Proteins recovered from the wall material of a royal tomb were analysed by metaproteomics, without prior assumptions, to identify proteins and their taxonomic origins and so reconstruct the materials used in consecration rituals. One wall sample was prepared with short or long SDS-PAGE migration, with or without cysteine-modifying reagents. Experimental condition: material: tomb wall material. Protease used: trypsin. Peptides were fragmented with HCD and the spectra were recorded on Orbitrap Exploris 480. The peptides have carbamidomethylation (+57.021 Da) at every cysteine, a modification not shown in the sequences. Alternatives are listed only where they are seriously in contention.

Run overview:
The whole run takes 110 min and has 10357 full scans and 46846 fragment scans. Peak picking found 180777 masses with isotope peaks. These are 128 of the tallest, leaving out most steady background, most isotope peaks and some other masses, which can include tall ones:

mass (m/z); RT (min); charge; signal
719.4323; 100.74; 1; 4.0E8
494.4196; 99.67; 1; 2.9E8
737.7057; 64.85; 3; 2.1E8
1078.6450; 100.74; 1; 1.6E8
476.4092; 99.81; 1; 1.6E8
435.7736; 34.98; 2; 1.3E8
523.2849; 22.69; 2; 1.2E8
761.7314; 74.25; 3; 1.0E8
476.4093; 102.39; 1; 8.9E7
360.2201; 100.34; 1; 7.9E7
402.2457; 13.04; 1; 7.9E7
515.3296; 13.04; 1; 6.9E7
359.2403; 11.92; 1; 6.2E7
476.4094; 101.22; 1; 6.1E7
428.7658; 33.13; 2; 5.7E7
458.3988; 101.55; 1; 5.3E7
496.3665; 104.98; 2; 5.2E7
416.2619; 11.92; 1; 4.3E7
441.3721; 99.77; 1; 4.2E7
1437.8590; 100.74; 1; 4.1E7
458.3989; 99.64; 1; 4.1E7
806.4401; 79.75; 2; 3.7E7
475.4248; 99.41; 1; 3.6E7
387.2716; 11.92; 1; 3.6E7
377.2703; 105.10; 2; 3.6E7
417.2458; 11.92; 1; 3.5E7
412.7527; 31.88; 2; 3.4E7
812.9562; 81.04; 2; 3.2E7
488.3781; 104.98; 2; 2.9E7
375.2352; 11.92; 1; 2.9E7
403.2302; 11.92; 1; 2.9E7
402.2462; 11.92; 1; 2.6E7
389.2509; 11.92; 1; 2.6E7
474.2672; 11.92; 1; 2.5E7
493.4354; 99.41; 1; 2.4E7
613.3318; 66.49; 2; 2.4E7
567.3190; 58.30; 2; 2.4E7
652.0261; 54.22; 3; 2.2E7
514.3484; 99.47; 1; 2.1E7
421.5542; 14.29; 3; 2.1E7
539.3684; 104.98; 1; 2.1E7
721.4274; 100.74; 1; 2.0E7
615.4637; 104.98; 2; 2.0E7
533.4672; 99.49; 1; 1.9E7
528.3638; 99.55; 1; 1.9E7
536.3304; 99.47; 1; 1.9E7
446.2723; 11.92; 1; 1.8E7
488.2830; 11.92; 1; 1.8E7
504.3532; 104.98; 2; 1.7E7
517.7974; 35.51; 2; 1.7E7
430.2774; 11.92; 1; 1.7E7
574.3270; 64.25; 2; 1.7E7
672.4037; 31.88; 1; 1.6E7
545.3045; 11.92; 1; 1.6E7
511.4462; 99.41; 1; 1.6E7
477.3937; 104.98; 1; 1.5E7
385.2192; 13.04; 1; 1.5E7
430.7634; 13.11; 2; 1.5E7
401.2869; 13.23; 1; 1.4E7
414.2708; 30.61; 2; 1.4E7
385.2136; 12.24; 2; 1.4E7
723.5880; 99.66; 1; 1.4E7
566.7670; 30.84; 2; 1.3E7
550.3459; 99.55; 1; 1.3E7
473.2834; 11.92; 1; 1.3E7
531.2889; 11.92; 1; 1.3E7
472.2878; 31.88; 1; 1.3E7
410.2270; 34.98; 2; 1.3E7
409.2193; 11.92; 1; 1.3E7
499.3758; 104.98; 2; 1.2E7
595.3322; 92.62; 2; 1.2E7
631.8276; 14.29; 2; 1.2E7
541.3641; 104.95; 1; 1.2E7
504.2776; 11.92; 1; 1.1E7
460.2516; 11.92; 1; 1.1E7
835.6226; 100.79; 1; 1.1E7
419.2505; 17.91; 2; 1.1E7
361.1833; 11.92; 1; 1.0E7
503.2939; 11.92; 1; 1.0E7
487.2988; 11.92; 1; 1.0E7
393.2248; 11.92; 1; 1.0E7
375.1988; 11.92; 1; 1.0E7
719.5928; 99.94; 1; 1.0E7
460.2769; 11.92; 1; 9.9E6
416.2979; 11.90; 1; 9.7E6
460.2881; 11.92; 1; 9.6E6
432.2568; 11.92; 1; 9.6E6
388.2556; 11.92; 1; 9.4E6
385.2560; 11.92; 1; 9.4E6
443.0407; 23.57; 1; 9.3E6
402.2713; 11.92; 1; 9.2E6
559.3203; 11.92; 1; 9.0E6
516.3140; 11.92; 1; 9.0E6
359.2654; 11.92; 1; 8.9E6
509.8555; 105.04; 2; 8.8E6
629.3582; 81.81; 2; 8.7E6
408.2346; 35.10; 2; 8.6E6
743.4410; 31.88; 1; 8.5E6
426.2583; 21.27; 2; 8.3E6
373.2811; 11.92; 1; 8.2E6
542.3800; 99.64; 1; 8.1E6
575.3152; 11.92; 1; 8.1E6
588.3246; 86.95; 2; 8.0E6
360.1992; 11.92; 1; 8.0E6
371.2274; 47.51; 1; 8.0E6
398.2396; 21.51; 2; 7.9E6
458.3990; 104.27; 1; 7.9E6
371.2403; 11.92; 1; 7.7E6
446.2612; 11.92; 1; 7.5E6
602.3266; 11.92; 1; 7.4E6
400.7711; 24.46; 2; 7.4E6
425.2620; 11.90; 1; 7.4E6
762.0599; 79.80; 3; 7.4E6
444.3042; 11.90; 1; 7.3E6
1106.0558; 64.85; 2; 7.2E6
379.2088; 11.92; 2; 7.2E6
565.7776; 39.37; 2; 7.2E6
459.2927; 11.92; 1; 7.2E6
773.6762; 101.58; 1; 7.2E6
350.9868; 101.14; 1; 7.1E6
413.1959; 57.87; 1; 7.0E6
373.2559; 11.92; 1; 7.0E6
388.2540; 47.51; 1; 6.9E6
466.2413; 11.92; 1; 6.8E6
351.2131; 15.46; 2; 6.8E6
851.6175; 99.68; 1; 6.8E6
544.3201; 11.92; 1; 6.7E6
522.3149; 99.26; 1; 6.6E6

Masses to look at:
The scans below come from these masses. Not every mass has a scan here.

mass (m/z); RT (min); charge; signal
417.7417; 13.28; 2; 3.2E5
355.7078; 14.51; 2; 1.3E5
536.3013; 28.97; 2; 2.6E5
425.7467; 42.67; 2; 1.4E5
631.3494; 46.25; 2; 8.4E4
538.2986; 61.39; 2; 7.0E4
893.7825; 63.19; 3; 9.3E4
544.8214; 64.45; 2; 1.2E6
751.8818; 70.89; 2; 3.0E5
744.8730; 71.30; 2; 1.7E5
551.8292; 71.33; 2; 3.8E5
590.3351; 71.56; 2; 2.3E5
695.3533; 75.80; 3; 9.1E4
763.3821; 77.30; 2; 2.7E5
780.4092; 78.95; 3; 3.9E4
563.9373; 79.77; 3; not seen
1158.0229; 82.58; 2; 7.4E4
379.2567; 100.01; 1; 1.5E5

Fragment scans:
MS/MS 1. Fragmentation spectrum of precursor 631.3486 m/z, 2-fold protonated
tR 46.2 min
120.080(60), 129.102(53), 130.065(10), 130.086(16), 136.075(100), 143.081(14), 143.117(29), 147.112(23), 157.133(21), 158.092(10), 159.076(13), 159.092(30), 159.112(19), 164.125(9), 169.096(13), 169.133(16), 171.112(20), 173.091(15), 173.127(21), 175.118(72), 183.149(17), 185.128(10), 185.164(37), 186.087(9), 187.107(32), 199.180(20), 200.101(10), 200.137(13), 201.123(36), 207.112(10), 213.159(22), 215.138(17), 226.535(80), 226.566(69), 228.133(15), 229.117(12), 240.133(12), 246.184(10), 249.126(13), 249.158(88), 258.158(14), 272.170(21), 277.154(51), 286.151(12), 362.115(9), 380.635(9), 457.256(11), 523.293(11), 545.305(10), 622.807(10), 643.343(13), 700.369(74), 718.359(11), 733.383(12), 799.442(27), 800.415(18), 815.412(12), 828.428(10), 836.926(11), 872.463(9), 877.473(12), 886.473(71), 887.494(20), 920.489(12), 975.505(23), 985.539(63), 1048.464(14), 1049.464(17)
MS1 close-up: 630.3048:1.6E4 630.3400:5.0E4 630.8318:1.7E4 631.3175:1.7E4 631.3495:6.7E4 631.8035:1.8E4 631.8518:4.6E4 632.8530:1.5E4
Sequence: YIVSVGSVGQPR
Est. probability: 0.99
Runners-up: none in contention
Assignments: Imm-Y at 136.075; a2 at 249.158; y7 at 700.369; y1 at 175.118; y9 at 886.473; y10 at 985.539; b2 at 277.154; y8 at 799.442; y2 at 272.170; y6 at 643.343; y4 at 457.256; y1-NH3 at 158.092

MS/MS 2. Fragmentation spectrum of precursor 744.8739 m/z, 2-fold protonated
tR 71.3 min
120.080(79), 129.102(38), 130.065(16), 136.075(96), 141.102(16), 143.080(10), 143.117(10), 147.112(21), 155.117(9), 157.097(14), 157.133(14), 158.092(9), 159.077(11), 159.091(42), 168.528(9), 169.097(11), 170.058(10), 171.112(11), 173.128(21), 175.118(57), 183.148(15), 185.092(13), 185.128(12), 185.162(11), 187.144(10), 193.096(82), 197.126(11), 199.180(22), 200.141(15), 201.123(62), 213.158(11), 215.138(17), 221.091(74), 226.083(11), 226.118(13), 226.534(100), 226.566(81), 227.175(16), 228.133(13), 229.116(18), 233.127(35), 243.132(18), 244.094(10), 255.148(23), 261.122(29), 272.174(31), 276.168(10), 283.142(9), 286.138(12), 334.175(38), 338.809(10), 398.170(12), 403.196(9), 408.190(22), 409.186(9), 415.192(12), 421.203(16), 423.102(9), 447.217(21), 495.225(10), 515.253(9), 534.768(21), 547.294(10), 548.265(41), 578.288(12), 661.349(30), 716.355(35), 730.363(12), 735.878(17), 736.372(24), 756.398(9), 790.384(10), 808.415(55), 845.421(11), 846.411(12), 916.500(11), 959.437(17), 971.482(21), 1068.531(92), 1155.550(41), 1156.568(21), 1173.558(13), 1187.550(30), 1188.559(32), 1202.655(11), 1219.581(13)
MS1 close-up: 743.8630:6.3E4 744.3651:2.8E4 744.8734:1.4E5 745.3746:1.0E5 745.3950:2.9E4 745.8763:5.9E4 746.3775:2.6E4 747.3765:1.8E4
Sequence: GYLSPYFITNADK
Est. probability: 0.99
Runners-up: none in contention
Assignments: Imm-Y at 136.075; y9 at 1068.531; a2 at 193.096; Imm-F at 120.080; b2 at 221.091; internal LS at 201.123; y7 at 808.415; y5 at 548.265; y10 at 1155.550; y1-H2O at 129.102; b3 at 334.175; internal PY-CO at 233.127; y12++ at 716.355; y6 at 661.349; internal PY at 261.122; internal PYF at 408.190; internal LS-CO at 173.128; y9++ at 534.768; y1 at 147.112; y4 at 447.217; b10 at 1156.568; y8 at 971.482; internal IT at 215.138; b4 at 421.203; internal SP-CO at 157.097; internal SP at 185.092; y10++ at 578.288; internal IT-H2O at 197.126; internal IT-CO at 187.144; internal SPYF at 495.225; b4-H2O at 403.196

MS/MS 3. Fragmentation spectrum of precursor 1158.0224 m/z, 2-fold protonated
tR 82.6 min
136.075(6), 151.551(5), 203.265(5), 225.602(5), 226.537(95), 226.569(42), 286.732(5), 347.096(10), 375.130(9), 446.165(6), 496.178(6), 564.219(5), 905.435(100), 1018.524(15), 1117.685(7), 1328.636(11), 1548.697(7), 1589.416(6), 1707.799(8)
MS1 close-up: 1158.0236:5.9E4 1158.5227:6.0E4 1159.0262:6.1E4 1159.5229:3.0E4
Sequence: VCDAYGTGYFYIPGTETCLK
Est. probability: 0.90
Runners-up: none in contention
Assignments: y8 at 905.435; y9 at 1018.524; y11 at 1328.636; internal CDA at 347.096; b3 at 375.130; y13 at 1548.697; Imm-Y at 136.075; b4 at 446.165

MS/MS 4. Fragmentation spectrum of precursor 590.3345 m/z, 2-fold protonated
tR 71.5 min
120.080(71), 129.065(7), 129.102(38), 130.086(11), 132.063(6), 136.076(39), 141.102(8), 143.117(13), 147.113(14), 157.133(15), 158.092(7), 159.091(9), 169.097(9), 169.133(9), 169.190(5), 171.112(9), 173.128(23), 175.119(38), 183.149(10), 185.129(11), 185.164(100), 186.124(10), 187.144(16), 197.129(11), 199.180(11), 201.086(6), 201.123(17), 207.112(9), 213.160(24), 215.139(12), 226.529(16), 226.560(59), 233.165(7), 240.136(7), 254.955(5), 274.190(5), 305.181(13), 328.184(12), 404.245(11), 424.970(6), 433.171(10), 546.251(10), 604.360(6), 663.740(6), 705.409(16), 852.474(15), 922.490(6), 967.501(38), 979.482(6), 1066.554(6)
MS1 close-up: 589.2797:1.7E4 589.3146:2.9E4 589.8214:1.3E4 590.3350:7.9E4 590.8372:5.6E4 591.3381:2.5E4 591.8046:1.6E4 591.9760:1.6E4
Sequence: LVDFTSIVASK
Est. probability: 0.99
Runners-up: none in contention
Assignments: a2 at 185.164; Imm-F at 120.080; y9 at 967.501; y1-H2O at 129.102; b2 at 213.160; y7 at 705.409; y8 at 852.474; y1 at 147.113; y3 at 305.181; b3 at 328.184; y1-NH3 at 130.086; y4 at 404.245; y6 at 604.360; y10 at 1066.554

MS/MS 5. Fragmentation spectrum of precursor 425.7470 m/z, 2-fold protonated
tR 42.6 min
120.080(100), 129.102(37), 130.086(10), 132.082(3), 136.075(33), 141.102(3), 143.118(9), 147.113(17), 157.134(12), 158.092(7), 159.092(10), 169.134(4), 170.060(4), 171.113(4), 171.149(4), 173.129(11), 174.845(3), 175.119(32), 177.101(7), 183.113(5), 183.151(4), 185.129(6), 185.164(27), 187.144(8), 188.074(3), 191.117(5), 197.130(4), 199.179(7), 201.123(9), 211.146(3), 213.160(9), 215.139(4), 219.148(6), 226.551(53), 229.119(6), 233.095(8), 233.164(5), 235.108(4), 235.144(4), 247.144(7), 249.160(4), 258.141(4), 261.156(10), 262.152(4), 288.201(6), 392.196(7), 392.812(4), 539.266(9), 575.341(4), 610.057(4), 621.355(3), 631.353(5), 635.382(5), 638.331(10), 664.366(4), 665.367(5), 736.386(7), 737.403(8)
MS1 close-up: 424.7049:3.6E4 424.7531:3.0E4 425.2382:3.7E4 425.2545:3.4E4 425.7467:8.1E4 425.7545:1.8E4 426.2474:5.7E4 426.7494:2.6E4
Sequence: LVVFMNK
Est. probability: 0.90
Runners-up: none in contention
Assignments: Imm-F at 120.080; y1-H2O at 129.102; a2 at 185.164; y1 at 147.113; y1-NH3 at 130.086; y2 at 261.156; y5 at 638.331; b2 at 213.160; y4 at 539.266; y6 at 737.403; y3 at 392.196

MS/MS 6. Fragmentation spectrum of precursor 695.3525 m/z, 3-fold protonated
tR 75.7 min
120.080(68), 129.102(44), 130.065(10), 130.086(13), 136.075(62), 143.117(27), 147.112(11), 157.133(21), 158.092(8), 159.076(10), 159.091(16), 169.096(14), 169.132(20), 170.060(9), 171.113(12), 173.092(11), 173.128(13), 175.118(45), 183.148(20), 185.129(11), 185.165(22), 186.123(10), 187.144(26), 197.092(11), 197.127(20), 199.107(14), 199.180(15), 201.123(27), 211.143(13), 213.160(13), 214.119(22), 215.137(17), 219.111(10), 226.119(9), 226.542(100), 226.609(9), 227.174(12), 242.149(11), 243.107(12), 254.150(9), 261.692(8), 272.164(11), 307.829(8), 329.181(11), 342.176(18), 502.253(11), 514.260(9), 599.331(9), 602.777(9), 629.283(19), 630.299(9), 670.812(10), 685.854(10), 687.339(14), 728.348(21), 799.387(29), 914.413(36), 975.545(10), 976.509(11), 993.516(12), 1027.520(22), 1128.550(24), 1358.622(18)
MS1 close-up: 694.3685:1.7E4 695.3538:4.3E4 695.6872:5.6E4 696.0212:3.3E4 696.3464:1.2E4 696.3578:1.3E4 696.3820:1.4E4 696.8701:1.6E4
Sequence: VNQIGTLTETLDAVDMAHR
Est. probability: 0.99
Runners-up: none in contention
Assignments: y1 at 175.118; y8 at 914.413; y7 at 799.387; y10 at 1128.550; b2 at 214.119; y6 at 728.348; y5 at 629.283; y12 at 1358.622; b3 at 342.176; b2-NH3 at 197.092; y12-H2O++ at 670.812; a2 at 186.123; y4 at 514.260; y1-NH3 at 158.092

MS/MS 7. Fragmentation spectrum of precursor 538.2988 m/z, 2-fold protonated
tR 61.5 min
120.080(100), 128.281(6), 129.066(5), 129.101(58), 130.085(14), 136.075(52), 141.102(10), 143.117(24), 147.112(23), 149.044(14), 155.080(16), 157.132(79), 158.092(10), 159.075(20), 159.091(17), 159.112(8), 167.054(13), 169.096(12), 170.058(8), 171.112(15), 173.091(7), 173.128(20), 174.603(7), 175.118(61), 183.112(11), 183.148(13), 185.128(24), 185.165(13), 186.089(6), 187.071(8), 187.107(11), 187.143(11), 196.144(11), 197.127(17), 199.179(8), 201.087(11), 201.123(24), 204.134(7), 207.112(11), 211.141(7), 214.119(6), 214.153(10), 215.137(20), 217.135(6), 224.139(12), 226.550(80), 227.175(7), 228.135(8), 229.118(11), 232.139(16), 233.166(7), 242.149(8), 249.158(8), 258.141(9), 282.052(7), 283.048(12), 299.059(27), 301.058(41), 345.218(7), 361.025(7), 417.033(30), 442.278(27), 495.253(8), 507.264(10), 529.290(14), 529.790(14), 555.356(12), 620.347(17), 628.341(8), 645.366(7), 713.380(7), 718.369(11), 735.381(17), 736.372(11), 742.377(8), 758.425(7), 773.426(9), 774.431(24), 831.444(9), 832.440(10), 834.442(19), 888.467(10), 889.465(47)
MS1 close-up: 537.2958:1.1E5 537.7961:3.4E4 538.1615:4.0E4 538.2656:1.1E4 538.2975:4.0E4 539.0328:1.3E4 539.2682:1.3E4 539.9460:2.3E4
Sequence: QLVDIQFGR
Est. probability: 0.85
Runners-up: anything else (confidence 0.15)
Assignments: Imm-F at 120.080; y1 at 175.118; y7 at 834.442; y5 at 620.347; y6 at 735.381; y2 at 232.139; parent-H2O++ iso1 at 529.790; parent-H2O++ at 529.290; b2-H2O at 224.139; a2 at 214.153; y1-NH3 at 158.092; y4 at 507.264; b2 at 242.149

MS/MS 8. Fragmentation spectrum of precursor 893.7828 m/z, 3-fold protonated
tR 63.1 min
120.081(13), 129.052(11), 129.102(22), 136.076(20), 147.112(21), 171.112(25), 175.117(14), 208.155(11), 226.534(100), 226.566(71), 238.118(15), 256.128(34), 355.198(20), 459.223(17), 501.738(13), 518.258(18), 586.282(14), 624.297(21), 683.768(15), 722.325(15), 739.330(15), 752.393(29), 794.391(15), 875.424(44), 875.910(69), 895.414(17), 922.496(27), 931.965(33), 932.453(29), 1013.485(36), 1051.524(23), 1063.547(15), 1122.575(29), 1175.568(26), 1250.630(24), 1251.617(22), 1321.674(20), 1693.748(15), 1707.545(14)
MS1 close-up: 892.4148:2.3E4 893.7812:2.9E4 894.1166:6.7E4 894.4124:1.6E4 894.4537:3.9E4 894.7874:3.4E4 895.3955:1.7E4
Sequence: LGEPSAVYIGGADGAAGAAEAVKGYGAEK
Est. probability: 0.90
Runners-up: none in contention
Assignments: y20++ at 875.424; y22++ at 1013.485; internal PSA at 256.128; y21++ at 931.965; y11 at 1122.575; y7 at 752.393; y9 at 922.496; b2 at 171.112; y13 at 1250.630; y10 at 1051.524; y1-H2O at 129.102; y6 at 624.297; y1 at 147.112; Imm-Y at 136.076; y14 at 1321.674; internal PSAV at 355.198; internal PSAVY at 518.258; internal PSA-H2O at 238.118

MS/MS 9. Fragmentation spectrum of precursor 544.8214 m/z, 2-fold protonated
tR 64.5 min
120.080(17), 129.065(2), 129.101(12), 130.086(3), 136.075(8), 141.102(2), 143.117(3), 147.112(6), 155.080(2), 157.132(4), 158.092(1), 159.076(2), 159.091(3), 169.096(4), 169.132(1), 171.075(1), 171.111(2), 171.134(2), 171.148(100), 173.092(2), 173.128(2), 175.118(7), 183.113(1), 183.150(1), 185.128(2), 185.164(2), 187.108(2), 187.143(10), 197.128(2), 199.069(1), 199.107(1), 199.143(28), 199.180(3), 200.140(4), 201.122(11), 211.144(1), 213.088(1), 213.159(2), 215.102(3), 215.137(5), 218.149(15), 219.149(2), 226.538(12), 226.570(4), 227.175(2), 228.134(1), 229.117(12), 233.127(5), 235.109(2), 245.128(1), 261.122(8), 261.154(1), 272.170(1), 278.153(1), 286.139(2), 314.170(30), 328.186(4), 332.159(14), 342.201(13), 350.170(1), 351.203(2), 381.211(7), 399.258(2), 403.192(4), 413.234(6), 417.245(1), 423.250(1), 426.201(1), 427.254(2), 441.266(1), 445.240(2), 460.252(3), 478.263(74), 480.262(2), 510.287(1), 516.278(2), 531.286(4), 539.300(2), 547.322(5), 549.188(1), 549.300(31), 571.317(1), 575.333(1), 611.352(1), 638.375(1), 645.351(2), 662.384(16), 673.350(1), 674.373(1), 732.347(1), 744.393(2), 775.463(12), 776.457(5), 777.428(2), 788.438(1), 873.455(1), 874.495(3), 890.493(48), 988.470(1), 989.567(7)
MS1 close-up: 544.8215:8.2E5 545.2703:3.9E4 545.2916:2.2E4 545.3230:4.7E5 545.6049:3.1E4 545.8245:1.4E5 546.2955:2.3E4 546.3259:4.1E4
Sequence: VVDLLAPYAK
Est. probability: 0.99
Runners-up: none in contention
Assignments: a2 at 171.148; y4 at 478.263; y8 at 890.493; y5 at 549.300; b3 at 314.170; b2 at 199.143; y6 at 662.384; y2 at 218.149; internal APY at 332.159; internal DLL at 342.201; internal DL at 229.117; y7 at 775.463; y1-H2O at 129.101; y2-NH3 at 201.122; internal PY at 261.122; Imm-Y at 136.075; y3 at 381.211; y9 at 989.567; y1 at 147.112; internal DLLA at 413.234; internal PY-CO at 233.127; internal LA-CO at 157.132; internal AP at 169.096; internal VDL at 328.186; y2-H2O at 200.140; internal APYA at 403.192; internal VD at 215.102; internal LL-CO at 199.180; y1-NH3 at 130.086; y4-H2O at 460.252; a4 at 399.258; internal LAPY at 445.240; internal LA at 185.128; b4 at 427.254; internal LL at 227.175; internal AP-CO at 141.102; internal YA at 235.109; internal VD-CO at 187.108; internal VDLL at 441.266

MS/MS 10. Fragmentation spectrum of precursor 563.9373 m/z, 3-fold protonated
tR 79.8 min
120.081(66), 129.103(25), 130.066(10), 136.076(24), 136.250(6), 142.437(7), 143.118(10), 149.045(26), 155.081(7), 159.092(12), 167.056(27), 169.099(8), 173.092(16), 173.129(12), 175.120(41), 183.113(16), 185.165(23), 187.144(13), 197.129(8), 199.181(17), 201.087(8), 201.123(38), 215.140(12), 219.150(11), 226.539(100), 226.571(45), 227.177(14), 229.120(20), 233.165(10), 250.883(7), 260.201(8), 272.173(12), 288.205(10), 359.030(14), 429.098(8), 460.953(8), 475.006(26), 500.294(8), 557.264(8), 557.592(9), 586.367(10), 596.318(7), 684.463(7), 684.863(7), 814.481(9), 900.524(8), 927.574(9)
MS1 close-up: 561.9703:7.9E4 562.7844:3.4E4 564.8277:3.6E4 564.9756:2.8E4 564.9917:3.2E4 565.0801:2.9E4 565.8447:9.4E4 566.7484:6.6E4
Sequence: unidentified

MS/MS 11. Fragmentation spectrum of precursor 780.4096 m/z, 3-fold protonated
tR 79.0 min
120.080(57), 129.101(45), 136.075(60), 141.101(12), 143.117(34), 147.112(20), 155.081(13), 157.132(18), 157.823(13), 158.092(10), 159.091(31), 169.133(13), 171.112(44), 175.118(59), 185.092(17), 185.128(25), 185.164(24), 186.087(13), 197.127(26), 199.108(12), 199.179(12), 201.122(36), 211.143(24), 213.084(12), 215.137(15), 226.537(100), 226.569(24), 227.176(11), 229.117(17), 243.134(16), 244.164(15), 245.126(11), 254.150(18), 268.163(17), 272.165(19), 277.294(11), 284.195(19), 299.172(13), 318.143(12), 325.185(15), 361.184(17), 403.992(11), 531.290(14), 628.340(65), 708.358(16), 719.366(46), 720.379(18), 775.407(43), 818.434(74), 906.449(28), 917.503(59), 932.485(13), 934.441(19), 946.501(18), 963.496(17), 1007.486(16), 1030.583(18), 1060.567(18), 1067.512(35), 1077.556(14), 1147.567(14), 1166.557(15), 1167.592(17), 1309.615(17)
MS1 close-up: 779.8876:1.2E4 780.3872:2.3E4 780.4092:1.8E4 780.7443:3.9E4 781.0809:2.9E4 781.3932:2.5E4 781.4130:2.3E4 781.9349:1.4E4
Sequence: none found

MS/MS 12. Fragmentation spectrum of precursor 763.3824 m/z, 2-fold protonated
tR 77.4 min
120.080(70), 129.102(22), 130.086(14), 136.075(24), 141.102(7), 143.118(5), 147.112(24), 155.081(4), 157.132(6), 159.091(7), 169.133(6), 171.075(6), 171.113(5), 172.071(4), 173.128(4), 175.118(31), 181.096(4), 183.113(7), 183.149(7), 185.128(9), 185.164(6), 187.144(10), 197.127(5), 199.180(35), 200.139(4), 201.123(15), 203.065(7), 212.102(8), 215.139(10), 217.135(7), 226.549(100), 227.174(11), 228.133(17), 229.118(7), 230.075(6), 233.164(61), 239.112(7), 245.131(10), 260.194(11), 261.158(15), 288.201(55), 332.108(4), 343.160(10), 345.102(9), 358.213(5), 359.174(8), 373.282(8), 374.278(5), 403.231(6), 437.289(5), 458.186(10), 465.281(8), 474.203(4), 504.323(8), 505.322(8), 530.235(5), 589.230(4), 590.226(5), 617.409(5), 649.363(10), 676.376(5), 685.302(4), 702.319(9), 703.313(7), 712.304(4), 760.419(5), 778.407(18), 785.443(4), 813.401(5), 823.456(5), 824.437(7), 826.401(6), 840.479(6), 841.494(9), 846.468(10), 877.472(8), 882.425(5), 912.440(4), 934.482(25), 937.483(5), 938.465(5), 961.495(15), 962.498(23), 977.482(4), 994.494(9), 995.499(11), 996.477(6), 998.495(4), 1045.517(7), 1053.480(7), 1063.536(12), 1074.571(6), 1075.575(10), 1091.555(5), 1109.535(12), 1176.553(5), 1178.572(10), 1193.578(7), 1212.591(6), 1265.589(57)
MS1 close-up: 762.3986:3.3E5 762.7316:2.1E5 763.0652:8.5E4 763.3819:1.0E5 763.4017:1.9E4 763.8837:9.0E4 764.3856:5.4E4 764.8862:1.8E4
Sequence: FISDEGVEFVDIR
Est. probability: 0.99
Runners-up: none in contention
Assignments: Imm-F at 120.080; a2 at 233.164; y11 at 1265.589; y2 at 288.201; y1 at 175.118; y6 at 778.407; b2 at 261.158; y9 at 1063.536; y5 at 649.363; y10 at 1178.572; y7 at 877.472; y9-H2O at 1045.517; y3 at 403.231; internal SDE at 332.108

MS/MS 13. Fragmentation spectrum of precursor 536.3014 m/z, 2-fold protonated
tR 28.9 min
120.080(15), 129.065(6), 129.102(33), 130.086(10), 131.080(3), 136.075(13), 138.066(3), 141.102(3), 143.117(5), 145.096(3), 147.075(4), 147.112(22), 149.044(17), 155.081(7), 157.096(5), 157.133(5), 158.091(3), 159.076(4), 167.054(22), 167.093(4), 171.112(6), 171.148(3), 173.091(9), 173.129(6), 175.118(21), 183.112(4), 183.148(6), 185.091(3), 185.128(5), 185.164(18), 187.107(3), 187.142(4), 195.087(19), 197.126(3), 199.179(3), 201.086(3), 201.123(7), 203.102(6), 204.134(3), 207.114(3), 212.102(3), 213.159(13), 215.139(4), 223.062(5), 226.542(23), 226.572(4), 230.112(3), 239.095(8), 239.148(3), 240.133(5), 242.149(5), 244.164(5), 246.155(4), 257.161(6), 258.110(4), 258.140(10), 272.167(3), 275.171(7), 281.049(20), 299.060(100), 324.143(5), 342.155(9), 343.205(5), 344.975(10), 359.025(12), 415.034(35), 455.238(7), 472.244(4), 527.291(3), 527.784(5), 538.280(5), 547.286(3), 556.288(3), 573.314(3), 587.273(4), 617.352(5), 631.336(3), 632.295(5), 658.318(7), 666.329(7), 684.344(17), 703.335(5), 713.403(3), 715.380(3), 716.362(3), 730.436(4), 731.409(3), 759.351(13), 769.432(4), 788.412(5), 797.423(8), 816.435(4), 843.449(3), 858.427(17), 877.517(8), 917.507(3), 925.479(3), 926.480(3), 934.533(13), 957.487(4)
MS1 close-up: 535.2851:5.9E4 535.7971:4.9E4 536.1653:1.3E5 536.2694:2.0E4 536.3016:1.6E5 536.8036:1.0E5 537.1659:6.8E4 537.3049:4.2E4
Sequence: HGFLTQLQK
Est. probability: 0.99
Runners-up: none in contention
Assignments: y1-H2O at 129.102; y1 at 147.112; b2 at 195.087; b6 at 684.344; Imm-F at 120.080; y8 at 934.533; y2-NH3 at 258.140; y1-NH3 at 130.086; b3 at 342.155; b7 at 797.423; y7 at 877.517; b4 at 455.238; y2 at 275.171; b6-H2O at 666.329; y2-H2O at 257.161; y5 at 617.352; parent-NH3++ at 527.784; b5-H2O at 538.280; b3-H2O at 324.143; a2 at 167.093; a7 at 769.432; y6 at 730.436; parent-H2O++ at 527.291; b5 at 556.288; b8 iso1 at 926.480; y8-NH3 at 917.507; b8 at 925.479

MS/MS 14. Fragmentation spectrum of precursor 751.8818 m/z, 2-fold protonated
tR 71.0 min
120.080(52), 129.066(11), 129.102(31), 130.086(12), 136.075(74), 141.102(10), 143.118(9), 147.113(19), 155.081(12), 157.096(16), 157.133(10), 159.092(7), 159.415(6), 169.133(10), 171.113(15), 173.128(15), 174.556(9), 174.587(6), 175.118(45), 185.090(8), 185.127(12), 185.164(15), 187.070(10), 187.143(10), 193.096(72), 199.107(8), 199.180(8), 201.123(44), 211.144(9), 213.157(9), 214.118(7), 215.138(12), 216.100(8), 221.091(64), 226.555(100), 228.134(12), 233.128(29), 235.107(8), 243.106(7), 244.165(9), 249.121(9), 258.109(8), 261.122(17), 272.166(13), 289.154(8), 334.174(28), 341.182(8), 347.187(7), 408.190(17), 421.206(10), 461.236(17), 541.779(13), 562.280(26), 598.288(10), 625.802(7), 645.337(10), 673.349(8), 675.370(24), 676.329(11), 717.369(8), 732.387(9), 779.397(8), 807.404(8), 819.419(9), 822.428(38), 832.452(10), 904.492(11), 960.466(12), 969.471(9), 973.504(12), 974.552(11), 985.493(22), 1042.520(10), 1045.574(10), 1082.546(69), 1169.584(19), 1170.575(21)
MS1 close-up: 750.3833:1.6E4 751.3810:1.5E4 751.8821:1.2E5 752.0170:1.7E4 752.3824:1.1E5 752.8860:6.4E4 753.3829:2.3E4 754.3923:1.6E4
Sequence: no reliable match

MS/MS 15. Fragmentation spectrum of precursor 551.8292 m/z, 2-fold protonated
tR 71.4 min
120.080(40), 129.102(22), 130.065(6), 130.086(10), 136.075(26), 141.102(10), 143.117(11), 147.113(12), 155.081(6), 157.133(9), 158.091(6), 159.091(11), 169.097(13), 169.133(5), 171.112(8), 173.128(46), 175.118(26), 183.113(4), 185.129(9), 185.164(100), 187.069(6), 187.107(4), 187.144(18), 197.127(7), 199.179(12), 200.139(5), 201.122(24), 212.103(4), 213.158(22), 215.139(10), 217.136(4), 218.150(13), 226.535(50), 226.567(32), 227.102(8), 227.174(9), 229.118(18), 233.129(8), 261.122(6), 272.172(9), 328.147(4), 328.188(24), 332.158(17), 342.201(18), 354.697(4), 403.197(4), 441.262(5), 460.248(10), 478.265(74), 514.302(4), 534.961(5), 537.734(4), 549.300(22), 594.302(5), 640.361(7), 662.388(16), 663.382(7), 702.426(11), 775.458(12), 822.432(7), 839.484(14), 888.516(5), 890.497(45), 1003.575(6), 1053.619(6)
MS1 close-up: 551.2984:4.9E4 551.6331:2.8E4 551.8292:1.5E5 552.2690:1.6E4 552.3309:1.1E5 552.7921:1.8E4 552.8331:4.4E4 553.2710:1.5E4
Sequence: unassigned

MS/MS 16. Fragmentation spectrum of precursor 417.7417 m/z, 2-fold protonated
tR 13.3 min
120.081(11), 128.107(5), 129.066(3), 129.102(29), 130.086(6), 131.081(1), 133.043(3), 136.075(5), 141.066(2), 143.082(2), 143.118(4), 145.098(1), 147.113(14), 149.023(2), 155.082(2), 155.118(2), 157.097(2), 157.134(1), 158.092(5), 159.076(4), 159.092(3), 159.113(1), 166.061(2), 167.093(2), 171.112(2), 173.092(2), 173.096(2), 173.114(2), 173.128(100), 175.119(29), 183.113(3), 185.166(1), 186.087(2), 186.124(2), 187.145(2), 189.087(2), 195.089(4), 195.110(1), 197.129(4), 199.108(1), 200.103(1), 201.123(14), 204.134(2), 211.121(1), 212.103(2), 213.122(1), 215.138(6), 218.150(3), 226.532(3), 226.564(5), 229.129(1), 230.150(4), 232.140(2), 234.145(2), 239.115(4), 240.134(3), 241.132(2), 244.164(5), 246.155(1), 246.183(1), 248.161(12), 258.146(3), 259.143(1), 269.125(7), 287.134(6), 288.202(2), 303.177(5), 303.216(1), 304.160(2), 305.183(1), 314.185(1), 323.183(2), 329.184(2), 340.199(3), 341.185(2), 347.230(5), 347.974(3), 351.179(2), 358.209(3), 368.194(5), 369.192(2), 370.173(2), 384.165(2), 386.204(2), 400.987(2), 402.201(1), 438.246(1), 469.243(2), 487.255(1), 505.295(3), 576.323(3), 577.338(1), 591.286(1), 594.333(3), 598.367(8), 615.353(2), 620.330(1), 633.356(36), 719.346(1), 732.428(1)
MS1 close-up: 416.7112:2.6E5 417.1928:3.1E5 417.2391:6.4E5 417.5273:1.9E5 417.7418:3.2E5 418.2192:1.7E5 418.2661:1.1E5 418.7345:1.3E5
Sequence: TVGAGTVTK at M+1
Est. probability: 0.99
Runners-up: none in contention
Assignments: a2 at 173.128; y7 at 633.356; y1-H2O at 129.102; y1 at 147.113; b2 at 201.123; y2 at 248.161; y1-NH3 at 130.086; internal GAGT at 287.134; y3 at 347.230; b5-H2O at 368.194; a3 at 230.150; internal GT at 159.076; b3 at 258.146; y5 at 505.295; y8-NH3++ at 358.209; b2-H2O at 183.113; internal GA at 129.066; b3-H2O at 240.134; internal GAG at 186.087; b6-H2O at 469.243; y7-H2O at 615.353; internal GT-H2O at 141.066; internal VG at 157.097; b4 at 329.184; b5 at 386.204; b6 at 487.255; internal GT-CO at 131.081; y8 at 732.428

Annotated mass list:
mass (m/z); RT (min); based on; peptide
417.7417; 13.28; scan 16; TVGAGTVTK at M+1
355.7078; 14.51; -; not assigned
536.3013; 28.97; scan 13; HGFLTQLQK
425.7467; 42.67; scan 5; LVVFMNK
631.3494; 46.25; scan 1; YIVSVGSVGQPR
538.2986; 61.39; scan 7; QLVDIQFGR
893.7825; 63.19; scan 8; LGEPSAVYIGGADGAAGAAEAVKGYGAEK
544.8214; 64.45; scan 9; VVDLLAPYAK
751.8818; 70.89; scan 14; not assigned
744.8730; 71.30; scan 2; GYLSPYFITNADK
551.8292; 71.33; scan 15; not assigned
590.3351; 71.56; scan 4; LVDFTSIVASK
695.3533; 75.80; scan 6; VNQIGTLTETLDAVDMAHR
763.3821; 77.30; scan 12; FISDEGVEFVDIR
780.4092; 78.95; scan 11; not assigned
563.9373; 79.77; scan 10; not assigned
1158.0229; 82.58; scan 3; VCDAYGTGYFYIPGTETCLK
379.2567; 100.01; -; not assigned